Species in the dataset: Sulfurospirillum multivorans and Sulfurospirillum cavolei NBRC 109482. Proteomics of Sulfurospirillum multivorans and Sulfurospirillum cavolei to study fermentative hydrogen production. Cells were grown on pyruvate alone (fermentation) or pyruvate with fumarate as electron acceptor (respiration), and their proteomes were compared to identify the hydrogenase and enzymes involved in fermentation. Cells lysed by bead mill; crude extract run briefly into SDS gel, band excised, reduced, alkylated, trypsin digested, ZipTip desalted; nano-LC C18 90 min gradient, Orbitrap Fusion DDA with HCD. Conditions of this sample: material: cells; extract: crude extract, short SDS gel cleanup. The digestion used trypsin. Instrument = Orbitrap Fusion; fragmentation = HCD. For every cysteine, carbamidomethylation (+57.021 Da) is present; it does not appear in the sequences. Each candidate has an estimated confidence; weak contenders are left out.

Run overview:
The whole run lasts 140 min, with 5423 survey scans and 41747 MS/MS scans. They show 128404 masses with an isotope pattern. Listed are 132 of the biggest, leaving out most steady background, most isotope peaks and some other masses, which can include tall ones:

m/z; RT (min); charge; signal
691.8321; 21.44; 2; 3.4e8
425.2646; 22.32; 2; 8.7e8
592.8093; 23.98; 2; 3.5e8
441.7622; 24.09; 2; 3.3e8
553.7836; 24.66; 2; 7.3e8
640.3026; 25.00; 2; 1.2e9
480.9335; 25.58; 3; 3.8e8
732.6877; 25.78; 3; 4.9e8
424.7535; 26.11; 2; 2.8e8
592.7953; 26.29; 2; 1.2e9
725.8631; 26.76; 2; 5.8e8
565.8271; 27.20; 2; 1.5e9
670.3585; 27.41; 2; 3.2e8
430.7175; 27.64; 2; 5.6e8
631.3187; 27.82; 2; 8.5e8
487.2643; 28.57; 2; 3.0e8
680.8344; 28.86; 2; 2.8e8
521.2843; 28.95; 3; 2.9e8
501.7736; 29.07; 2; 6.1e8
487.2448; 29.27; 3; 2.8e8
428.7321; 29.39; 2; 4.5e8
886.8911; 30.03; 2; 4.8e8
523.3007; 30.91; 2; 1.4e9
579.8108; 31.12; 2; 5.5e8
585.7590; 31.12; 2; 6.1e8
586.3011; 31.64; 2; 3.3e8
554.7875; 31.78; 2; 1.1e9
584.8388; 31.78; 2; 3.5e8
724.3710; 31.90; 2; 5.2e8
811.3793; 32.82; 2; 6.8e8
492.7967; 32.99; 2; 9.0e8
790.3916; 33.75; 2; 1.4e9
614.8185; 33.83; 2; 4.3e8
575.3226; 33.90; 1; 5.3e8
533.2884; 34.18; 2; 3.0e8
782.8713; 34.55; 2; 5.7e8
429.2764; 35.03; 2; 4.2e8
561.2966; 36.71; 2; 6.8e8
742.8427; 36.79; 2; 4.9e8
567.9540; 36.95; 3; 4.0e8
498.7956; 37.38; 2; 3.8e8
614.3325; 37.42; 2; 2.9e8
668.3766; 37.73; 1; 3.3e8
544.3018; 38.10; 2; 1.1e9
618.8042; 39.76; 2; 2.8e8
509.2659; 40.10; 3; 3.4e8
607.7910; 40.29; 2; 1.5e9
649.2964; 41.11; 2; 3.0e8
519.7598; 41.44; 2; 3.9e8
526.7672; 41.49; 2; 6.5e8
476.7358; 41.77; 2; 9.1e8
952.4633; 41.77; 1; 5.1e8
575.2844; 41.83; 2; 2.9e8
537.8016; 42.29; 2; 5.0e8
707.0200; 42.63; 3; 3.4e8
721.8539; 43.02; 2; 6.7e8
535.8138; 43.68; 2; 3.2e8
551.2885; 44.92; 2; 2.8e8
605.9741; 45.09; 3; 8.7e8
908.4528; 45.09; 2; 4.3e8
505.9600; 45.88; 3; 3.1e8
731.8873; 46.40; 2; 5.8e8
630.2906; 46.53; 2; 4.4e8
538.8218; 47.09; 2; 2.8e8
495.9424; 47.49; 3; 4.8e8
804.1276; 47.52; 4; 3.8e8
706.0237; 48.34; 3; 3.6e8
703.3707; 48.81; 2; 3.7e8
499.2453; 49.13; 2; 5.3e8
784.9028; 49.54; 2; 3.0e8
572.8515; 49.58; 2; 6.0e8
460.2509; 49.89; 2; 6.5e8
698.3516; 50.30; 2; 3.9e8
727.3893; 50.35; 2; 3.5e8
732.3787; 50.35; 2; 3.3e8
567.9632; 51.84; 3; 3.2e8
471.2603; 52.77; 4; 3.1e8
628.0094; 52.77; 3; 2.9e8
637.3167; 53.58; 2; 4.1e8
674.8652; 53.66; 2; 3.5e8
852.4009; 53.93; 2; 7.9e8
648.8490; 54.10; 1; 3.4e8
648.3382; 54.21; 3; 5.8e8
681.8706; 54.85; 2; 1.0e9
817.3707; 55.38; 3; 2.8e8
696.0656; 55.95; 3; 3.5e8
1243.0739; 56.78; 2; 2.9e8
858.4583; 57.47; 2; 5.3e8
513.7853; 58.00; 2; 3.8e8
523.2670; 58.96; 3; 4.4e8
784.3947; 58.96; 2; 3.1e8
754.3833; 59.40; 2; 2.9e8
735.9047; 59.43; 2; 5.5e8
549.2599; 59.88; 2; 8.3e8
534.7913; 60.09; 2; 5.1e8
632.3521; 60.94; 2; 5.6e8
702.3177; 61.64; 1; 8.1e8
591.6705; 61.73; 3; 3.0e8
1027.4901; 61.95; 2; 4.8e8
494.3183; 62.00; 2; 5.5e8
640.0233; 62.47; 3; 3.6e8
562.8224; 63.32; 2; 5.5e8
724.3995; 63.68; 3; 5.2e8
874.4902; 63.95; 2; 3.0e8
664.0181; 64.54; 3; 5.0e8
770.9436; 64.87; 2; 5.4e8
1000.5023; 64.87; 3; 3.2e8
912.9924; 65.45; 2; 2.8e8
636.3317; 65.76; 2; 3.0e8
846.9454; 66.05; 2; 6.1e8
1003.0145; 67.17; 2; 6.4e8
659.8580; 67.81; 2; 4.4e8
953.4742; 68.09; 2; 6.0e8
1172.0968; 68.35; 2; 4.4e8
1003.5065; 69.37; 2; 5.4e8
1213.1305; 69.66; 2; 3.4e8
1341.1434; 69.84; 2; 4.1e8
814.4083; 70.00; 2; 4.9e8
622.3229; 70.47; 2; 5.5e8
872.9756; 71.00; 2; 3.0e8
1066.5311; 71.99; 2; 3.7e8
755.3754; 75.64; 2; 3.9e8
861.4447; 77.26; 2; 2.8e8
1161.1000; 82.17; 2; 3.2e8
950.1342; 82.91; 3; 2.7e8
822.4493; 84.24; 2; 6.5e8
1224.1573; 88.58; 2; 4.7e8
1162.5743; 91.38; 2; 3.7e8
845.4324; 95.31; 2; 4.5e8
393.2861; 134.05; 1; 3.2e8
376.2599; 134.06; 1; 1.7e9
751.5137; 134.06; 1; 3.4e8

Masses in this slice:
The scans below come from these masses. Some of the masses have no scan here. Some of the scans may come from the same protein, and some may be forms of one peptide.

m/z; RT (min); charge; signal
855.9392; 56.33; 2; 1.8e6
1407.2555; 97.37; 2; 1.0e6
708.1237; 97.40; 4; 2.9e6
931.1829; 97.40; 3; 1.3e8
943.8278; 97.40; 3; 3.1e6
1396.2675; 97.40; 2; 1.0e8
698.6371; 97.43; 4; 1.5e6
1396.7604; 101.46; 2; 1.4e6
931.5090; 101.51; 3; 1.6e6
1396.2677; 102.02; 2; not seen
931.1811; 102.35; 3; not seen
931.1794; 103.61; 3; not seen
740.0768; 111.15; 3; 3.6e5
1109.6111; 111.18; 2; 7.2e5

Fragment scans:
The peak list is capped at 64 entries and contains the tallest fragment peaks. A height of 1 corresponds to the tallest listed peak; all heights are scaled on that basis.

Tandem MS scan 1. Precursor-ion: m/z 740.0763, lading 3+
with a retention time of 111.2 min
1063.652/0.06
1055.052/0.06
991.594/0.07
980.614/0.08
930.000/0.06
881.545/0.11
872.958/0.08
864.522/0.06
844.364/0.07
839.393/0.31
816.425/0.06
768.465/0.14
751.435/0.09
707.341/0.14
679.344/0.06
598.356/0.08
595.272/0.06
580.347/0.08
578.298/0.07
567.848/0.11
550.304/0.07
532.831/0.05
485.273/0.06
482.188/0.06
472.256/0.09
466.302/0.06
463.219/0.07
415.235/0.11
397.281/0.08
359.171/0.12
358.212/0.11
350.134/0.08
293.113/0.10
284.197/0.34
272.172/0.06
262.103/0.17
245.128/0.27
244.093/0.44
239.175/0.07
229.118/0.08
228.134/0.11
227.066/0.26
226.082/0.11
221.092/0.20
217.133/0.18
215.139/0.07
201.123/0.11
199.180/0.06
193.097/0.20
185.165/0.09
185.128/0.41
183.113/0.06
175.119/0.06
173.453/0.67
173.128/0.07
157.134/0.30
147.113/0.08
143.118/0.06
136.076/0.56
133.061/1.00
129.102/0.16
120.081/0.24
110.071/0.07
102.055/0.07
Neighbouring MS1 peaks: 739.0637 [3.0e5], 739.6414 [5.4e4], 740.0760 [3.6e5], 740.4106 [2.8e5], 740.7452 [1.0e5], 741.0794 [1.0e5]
Best hit: ALVLNSIGLVTALNPFIGYEN
Probability correct: 0.99
Other contenders: nothing close
Source protein: Aspartate ammonia-lyase (aspA2, A0AA86E0R0)
Identified fragments: immonium E at 102.055, immonium F at 120.081, y1 at 133.061, immonium Y at 136.076, a2 at 157.134, internal-SI-CO at 173.128, internal-SI-H2O at 183.113, b2 at 185.128, internal-GY-CO at 193.097, internal-SI at 201.123, internal-PF-CO at 217.133, internal-GY at 221.092, internal-LN at 228.134, y2-H2O at 244.093, internal-PF at 245.128, y2 at 262.103, b3 at 284.197, internal-YE at 293.113, internal-GYE at 350.134, internal-PFI at 358.212, internal-NPF at 359.171, b4 at 397.281, internal-PFIG at 415.235, internal-IGYE at 463.219, internal-LNPF at 472.256, y4 at 482.188, internal-PFIGY at 578.298, b6-H2O at 580.347, y5 at 595.272, b6 at 598.356, internal-PFIGYE at 707.341, b8-NH3 at 751.435, b8 at 768.465, y7 at 839.393, b9-NH3 at 864.522, b9 at 881.545, b10 at 980.614, b11-H2O at 1063.652

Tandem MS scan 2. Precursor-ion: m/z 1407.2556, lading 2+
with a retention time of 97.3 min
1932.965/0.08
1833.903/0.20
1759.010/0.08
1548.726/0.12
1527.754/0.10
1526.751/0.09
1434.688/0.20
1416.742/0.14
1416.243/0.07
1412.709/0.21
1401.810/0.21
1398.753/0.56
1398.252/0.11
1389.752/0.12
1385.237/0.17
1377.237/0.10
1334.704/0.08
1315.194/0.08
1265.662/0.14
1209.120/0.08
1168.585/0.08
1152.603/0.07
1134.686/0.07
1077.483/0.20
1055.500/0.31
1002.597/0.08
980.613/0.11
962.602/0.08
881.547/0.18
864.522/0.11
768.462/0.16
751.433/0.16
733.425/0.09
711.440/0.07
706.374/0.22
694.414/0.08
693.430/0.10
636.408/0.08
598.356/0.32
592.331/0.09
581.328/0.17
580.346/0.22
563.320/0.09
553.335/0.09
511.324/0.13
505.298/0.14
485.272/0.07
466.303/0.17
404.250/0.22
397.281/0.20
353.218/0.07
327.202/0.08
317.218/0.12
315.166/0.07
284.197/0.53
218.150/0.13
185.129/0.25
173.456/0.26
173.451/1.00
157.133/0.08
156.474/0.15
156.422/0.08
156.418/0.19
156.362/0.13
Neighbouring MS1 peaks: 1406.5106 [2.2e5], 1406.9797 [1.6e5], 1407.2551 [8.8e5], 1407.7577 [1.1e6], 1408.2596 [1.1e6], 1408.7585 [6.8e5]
Best hit: no peptide assigned

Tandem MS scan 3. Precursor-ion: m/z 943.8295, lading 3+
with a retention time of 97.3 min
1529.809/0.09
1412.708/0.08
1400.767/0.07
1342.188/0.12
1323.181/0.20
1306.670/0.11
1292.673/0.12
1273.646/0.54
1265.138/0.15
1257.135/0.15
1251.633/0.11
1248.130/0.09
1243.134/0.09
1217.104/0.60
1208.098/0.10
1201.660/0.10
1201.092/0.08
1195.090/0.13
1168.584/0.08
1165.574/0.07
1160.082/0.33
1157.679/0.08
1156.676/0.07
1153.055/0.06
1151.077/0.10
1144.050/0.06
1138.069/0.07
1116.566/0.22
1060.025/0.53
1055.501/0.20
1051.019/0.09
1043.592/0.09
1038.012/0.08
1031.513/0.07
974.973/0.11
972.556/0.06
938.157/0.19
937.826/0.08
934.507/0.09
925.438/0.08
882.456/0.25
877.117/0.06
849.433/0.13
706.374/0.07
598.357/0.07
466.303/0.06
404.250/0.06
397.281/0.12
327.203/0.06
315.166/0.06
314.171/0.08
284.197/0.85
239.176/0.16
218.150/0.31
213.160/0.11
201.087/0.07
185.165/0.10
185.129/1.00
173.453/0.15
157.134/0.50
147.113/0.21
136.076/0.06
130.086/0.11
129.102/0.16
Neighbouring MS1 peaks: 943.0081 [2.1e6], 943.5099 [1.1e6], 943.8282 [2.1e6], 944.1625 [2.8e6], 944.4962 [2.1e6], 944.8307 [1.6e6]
Best hit: no reliable match

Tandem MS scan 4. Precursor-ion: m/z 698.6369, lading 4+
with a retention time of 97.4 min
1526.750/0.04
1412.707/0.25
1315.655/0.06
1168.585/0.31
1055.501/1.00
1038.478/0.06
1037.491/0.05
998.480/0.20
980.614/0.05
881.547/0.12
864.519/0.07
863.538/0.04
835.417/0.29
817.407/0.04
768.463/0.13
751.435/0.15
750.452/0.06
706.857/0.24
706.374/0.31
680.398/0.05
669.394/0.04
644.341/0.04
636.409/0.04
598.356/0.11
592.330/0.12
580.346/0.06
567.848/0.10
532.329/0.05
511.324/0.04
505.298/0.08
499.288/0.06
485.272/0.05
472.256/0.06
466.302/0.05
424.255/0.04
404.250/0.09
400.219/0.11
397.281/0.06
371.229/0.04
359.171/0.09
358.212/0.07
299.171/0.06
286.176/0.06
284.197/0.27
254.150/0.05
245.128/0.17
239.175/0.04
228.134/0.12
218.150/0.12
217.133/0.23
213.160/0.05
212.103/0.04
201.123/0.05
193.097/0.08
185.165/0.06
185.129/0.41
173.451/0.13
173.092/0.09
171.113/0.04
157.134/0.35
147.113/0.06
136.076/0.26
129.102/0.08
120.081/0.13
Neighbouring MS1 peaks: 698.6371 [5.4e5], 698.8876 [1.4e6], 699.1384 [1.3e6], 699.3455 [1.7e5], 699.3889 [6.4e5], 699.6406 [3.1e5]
Relative to scan 1, this peptide measures about 573.31 Da heavier. Shared peaks include that scan's b2, b3, b4, b6, b8, b9 and b10. Shifted by that mass: scan 1's y1 to 706.374 (y7 here), y2 to 835.417 (y8 here), y4 to 1055.501 (y10 here), y5 to 1168.585 (y11 here), y7 to 1412.707 (y13 here).
Best hit: ALVLNSIGLVTALNPFIGYENSTSVAK
Probability correct: 0.99
Other contenders: nothing close
Source protein: Aspartate ammonia-lyase (aspA2, A0AA86E0R0)
Identified fragments: immonium F at 120.081, y1-H2O at 129.102, immonium Y at 136.076, y1 at 147.113, a2 at 157.134, internal-IG at 171.113, internal-TA at 173.092, b2 at 185.129, internal-LV-CO at 185.165, y2-NH3 at 201.123, internal-NP at 212.103, internal-LV at 213.160, internal-PF-CO at 217.133, y2 at 218.150, internal-LN at 228.134, internal-PF at 245.128, b3 at 284.197, internal-TAL at 286.176, internal-ALN at 299.171, internal-PFI at 358.212, internal-NPF at 359.171, internal-SIGL at 371.229, b4 at 397.281, internal-TALN at 400.219, y4 at 404.250, internal-LNPF at 472.256, y5 at 505.298, b5 at 511.324, b6-H2O at 580.346, y6 at 592.330, b6 at 598.356, y7 at 706.374, y13(2+) at 706.857, b8-H2O at 750.452, b8-NH3 at 751.435, b8 at 768.463, y8-H2O at 817.407, y8 at 835.417, b9-H2O at 863.538, b9-NH3 at 864.519, b9 at 881.547, b10 at 980.614, y9 at 998.480, y10-H2O at 1037.491, y10-NH3 at 1038.478, y10 at 1055.501, y11 at 1168.585, y12 at 1315.655, y13 at 1412.707, y14 at 1526.750

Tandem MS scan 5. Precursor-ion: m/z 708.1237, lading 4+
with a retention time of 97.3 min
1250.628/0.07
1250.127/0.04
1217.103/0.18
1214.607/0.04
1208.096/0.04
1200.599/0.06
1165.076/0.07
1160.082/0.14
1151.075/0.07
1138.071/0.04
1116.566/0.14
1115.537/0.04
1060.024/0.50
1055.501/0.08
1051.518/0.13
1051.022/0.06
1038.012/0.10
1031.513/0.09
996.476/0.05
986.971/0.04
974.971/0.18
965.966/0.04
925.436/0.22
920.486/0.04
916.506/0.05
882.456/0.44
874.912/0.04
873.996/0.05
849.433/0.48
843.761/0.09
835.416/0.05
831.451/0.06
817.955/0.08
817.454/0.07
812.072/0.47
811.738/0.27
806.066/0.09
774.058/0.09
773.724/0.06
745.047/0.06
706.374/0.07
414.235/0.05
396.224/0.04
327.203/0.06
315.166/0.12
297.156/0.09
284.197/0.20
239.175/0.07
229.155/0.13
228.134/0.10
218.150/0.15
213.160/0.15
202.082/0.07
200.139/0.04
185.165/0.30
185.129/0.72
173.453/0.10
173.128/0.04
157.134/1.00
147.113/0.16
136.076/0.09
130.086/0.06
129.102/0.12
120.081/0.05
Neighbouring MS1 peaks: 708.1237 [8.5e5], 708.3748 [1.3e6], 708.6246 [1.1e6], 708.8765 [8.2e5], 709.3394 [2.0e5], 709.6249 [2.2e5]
Best hit: unidentified

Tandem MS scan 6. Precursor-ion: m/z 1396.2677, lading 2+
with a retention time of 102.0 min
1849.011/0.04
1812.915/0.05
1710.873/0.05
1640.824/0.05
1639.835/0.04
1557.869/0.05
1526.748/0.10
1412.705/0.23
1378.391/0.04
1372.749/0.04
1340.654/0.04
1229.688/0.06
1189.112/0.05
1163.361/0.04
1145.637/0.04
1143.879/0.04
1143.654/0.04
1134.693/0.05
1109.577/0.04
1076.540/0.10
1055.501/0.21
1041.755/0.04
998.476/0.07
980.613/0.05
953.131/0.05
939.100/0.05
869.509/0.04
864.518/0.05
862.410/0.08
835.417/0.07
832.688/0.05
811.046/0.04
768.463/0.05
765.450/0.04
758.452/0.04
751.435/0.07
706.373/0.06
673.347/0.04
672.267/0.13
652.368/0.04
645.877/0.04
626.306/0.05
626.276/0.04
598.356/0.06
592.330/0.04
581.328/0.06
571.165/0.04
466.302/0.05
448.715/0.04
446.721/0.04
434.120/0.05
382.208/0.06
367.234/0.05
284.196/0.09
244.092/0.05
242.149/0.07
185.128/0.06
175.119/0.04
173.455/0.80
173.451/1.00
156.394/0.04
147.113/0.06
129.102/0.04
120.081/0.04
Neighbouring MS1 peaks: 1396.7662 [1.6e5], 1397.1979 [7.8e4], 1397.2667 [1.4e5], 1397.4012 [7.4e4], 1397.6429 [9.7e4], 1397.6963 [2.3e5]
Same neutral mass as scan 4, in a different charge state, but 5 min later. Recurring here: scan 4's y1, y6, y7, y8, y9, y10, y13 and y14.
Best hit: ALVLNSIGLVTALNPFIGYENSTSVAK
Probability correct: 0.99
Other contenders: nothing close
Source protein: Aspartate ammonia-lyase (aspA2, A0AA86E0R0)
Identified fragments: immonium F at 120.081, y1-H2O at 129.102, y1 at 147.113, b2 at 185.128, b3 at 284.196, b6-NH3 at 581.328, y6 at 592.330, b6 at 598.356, y7 at 706.373, b8-NH3 at 751.435, b8 at 768.463, y8 at 835.417, b9-NH3 at 864.518, b10 at 980.613, y9 at 998.476, y10 at 1055.501, b12-H2O at 1134.693, y13 at 1412.705, y14 at 1526.748, y15 at 1639.835, y16 at 1710.873

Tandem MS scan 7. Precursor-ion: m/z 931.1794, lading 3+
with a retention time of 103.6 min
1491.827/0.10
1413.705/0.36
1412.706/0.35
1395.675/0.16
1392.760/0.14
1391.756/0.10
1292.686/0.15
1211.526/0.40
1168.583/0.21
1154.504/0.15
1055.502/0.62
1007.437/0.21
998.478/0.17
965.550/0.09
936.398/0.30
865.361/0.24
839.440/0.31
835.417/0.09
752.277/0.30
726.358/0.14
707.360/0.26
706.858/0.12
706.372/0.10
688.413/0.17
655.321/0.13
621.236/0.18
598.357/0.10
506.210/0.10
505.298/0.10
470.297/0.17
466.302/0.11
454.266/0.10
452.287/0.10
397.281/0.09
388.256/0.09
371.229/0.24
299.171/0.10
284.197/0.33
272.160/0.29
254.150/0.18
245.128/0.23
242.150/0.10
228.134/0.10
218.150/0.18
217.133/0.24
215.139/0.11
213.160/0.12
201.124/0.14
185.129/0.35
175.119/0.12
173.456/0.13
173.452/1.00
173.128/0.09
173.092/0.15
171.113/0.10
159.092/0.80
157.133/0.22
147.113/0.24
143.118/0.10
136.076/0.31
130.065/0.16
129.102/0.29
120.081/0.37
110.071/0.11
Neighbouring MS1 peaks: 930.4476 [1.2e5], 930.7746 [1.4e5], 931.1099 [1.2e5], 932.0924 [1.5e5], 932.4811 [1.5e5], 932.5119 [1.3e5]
Same neutral mass as scan 4, at another charge, but 6 min later. Recurring here: scan 4's y5, y7, y8, y9, y10, y11, y13 and y13(2+).
Best hit: ALVLNSIGLVTALNPFIGYENSTSVAK
Probability correct: 0.98
Other contenders: nothing close
Source protein: Aspartate ammonia-lyase (aspA2, A0AA86E0R0)
Identified fragments: immonium F at 120.081, y1-H2O at 129.102, immonium Y at 136.076, y1 at 147.113, a2 at 157.133, b2 at 185.129, y2-NH3 at 201.124, y2 at 218.150, internal-VTA-H2O at 254.150, internal-VTA at 272.160, b3 at 284.197, internal-ALN at 299.171, internal-SIGL at 371.229, b4 at 397.281, y5 at 505.298, b6 at 598.357, y7 at 706.372, y13(2+) at 706.858, y8 at 835.417, y9 at 998.478, y10 at 1055.502, y11 at 1168.583, y13-NH3 at 1395.675, y13 at 1412.706, y13 iso1 at 1413.705

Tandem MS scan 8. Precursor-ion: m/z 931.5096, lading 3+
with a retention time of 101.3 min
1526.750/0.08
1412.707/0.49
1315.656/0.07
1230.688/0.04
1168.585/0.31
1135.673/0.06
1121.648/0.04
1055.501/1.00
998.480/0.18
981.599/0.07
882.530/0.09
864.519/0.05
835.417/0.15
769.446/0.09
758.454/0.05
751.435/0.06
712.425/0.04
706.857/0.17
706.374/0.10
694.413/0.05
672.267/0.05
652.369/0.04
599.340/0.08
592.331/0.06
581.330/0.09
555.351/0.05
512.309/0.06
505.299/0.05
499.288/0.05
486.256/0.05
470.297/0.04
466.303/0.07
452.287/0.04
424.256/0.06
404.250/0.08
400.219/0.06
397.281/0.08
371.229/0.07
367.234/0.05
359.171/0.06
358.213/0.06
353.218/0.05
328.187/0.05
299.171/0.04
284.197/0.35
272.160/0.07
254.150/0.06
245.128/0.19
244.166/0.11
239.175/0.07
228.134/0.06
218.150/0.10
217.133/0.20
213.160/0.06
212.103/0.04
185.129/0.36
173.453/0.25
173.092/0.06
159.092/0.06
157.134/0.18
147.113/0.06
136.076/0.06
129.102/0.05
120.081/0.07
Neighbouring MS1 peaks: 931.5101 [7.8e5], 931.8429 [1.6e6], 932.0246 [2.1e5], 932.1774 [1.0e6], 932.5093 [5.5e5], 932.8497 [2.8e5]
Relative to scan 6, the neutral mass is about 0.99 Da heavier. Shared peaks include scan 6's y1, y6, y7, y8, y9, y10, y13 and y14. Shifted by that mass: scan 6's b6 to 599.340, b8 to 769.446, b10 to 981.599.
Best hit: ALVLN[+0.9840]SIGLVTALNPFIGYENSTSVAK
Probability correct: 0.99
Other contenders: nothing close
Source protein: Aspartate ammonia-lyase (aspA2, A0AA86E0R0)
Identified fragments: immonium F at 120.081, y1-H2O at 129.102, immonium Y at 136.076, y1 at 147.113, a2 at 157.134, internal-TA at 173.092, b2 at 185.129, internal-NP at 212.103, internal-LV at 213.160, internal-PF-CO at 217.133, y2 at 218.150, internal-LN at 228.134, internal-PF at 245.128, internal-VTA-H2O at 254.150, internal-VTA at 272.160, b3 at 284.197, internal-ALN at 299.171, internal-VLN[+0.9840] at 328.187, internal-PFI at 358.213, internal-NPF at 359.171, internal-SIGL at 371.229, b4 at 397.281, internal-TALN at 400.219, y4 at 404.250, y5 at 505.299, b5 at 512.309, b6-H2O at 581.330, y6 at 592.331, b6 at 599.340, b7-H2O at 694.413, y7 at 706.374, y13(2+) at 706.857, b7 at 712.425, b8-H2O at 751.435, b8 at 769.446, y8 at 835.417, b9-H2O at 864.519, b9 at 882.530, b10 at 981.599, y9 at 998.480, y10 at 1055.501, b12-H2O at 1135.673, y11 at 1168.585, y12 at 1315.656, y13 at 1412.707, y14 at 1526.750

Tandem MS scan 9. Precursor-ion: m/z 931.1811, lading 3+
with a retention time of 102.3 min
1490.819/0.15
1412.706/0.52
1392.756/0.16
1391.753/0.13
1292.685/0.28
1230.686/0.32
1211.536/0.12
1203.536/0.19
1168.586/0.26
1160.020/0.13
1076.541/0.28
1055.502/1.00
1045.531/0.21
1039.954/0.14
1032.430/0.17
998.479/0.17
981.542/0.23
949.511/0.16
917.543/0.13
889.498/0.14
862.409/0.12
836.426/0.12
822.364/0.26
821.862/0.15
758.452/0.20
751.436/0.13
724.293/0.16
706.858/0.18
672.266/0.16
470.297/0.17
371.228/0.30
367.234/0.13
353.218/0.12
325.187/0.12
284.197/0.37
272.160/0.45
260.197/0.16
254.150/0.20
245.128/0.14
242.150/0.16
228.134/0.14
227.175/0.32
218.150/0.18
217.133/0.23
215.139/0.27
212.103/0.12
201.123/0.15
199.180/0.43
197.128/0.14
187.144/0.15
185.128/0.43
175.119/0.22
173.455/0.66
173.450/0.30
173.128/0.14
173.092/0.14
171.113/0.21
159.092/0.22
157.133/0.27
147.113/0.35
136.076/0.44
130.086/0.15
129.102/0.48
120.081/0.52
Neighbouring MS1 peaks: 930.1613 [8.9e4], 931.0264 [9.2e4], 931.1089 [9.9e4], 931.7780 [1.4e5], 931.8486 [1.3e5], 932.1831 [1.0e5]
Same neutral mass as scan 6, at another charge and at about the same time. Recurring here: scan 6's b2, b3, y1, y9, y10 and y13.
Best hit: ALVLNSIGLVTALNPFIGYENSTSVAK
Probability correct: 0.90
Other contenders: nothing close
Source protein: Aspartate ammonia-lyase (aspA2, A0AA86E0R0)
Identified fragments: immonium F at 120.081, y1-H2O at 129.102, y1-NH3 at 130.086, immonium Y at 136.076, y1 at 147.113, a2 at 157.133, b2 at 185.128, y2-NH3 at 201.123, y2 at 218.150, internal-VTA-H2O at 254.150, internal-VTA at 272.160, b3 at 284.197, internal-LNP at 325.187, internal-SIGL at 371.228, y13(2+) at 706.858, b8-NH3 at 751.436, y9 at 998.479, y10 at 1055.502, y11 at 1168.586, y13 at 1412.706

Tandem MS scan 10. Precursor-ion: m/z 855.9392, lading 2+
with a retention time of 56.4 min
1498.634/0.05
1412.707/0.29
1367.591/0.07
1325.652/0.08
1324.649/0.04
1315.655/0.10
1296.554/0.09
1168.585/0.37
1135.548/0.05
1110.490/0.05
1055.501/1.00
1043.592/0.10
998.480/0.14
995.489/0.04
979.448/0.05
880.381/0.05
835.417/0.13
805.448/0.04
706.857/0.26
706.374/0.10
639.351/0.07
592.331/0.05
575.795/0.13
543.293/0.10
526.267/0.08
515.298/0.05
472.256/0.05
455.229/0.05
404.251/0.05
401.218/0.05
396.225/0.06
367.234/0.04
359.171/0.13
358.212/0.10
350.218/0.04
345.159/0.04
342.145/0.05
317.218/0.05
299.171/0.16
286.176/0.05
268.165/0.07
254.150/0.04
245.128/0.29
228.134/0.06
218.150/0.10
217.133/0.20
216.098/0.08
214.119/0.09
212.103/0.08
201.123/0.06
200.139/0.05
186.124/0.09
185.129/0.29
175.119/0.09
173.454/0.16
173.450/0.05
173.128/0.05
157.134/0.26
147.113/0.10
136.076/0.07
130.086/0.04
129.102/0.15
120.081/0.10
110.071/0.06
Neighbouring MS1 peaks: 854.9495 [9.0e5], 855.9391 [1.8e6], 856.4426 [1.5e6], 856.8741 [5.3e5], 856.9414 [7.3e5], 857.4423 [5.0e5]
Compared with scan 7, the neutral mass is about 1080.65 Da lighter. Recurring here: that scan's y2, y7, y8, y9, y10, y11, y13 and y13(2+).
Best hit: ALNPFIGYENSTSVAK
Probability correct: 0.99
Other contenders: nothing close
Source protein: Aspartate ammonia-lyase (aspA2, A0AA86E0R0)
Identified fragments: immonium F at 120.081, y1-H2O at 129.102, y1-NH3 at 130.086, immonium Y at 136.076, y1 at 147.113, a2 at 157.134, b2 at 185.129, y2-H2O at 200.139, y2-NH3 at 201.123, internal-NP at 212.103, internal-PF-CO at 217.133, y2 at 218.150, internal-LN at 228.134, internal-PF at 245.128, b3 at 299.171, y3 at 317.218, internal-PFI at 358.212, internal-NPF at 359.171, b4 at 396.225, y4 at 404.251, internal-LNPF at 472.256, a5 at 515.298, b5-NH3 at 526.267, b5 at 543.293, y11-H2O(2+) at 575.795, y6 at 592.331, b6-NH3 at 639.351, y7 at 706.374, y13(2+) at 706.857, y8 at 835.417, y9 at 998.480, y10 at 1055.501, y11 at 1168.585, y12 at 1315.655, y13 at 1412.707

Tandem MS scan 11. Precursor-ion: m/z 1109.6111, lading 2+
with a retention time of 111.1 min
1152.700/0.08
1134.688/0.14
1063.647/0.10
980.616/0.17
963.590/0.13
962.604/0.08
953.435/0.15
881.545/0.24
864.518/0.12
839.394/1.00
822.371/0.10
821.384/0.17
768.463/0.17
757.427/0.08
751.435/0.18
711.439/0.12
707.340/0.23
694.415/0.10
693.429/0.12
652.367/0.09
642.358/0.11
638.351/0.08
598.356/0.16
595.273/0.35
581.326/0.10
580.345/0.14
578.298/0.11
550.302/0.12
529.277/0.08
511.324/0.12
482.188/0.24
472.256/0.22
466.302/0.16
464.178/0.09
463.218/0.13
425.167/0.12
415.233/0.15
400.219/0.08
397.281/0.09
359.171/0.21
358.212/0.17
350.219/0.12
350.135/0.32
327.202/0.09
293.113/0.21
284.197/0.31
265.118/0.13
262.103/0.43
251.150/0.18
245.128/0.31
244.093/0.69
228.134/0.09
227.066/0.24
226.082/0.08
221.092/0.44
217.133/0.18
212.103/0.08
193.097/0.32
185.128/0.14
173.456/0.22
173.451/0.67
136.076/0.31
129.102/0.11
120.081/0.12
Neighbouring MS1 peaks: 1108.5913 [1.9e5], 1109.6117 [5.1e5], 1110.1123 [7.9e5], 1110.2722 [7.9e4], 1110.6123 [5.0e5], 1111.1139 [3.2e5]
Same neutral mass as scan 1, at another charge and at about the same time. Recurring here: that scan's b6, b8, b9, b10, y2, y4, y5 and y7.
Best hit: ALVLNSIGLVTALNPFIGYEN
Probability correct: 0.99
Other contenders: nothing close
Source protein: Aspartate ammonia-lyase (aspA2, A0AA86E0R0)
Identified fragments: immonium F at 120.081, immonium Y at 136.076, b2 at 185.128, internal-GY-CO at 193.097, internal-NP at 212.103, internal-PF-CO at 217.133, internal-GY at 221.092, internal-LN at 228.134, y2-H2O at 244.093, internal-PF at 245.128, y2 at 262.103, internal-YE-CO at 265.118, b3 at 284.197, internal-YE at 293.113, internal-VLN at 327.202, internal-GYE at 350.135, internal-PFI at 358.212, internal-NPF at 359.171, b4 at 397.281, internal-TALN at 400.219, internal-PFIG at 415.233, y3 at 425.167, internal-IGYE at 463.218, y4-H2O at 464.178, internal-LNPF at 472.256, y4 at 482.188, b5 at 511.324, internal-PFIGY at 578.298, b6-H2O at 580.345, b6-NH3 at 581.326, y5 at 595.273, b6 at 598.356, b7-H2O at 693.429, b7-NH3 at 694.415, internal-PFIGYE at 707.340, b7 at 711.439, b8-NH3 at 751.435, b8 at 768.463, y7-H2O at 821.384, y7-NH3 at 822.371, y7 at 839.394, b9-NH3 at 864.518, b9 at 881.545, y8 at 953.435, b10-H2O at 962.604, b10-NH3 at 963.590, b10 at 980.616, b11-H2O at 1063.647, b12-H2O at 1134.688, b12 at 1152.700

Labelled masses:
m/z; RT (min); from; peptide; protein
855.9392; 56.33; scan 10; ALNPFIGYENSTSVAK; aspA2
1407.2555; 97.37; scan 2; no label; -
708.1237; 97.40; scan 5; no label; -
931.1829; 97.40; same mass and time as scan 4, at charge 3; ALVLNSIGLVTALNPFIGYENSTSVAK; aspA2
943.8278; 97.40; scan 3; no label; -
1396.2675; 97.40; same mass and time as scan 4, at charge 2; ALVLNSIGLVTALNPFIGYENSTSVAK; aspA2
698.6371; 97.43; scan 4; ALVLNSIGLVTALNPFIGYENSTSVAK; aspA2
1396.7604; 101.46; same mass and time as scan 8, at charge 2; ALVLN[+0.9840]SIGLVTALNPFIGYENSTSVAK; aspA2
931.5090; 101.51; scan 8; ALVLN[+0.9840]SIGLVTALNPFIGYENSTSVAK; aspA2
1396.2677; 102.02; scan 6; ALVLNSIGLVTALNPFIGYENSTSVAK; aspA2
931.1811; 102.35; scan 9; ALVLNSIGLVTALNPFIGYENSTSVAK; aspA2
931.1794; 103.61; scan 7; ALVLNSIGLVTALNPFIGYENSTSVAK; aspA2
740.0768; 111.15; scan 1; ALVLNSIGLVTALNPFIGYEN; aspA2
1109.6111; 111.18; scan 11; ALVLNSIGLVTALNPFIGYEN; aspA2

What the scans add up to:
- Scans 1, 4, 6, 7, 8, 9, 10 and 11: 3 peptides of Aspartate ammonia-lyase (aspA2, A0AA86E0R0). These scans cover residues 400-426 of its 468 residues.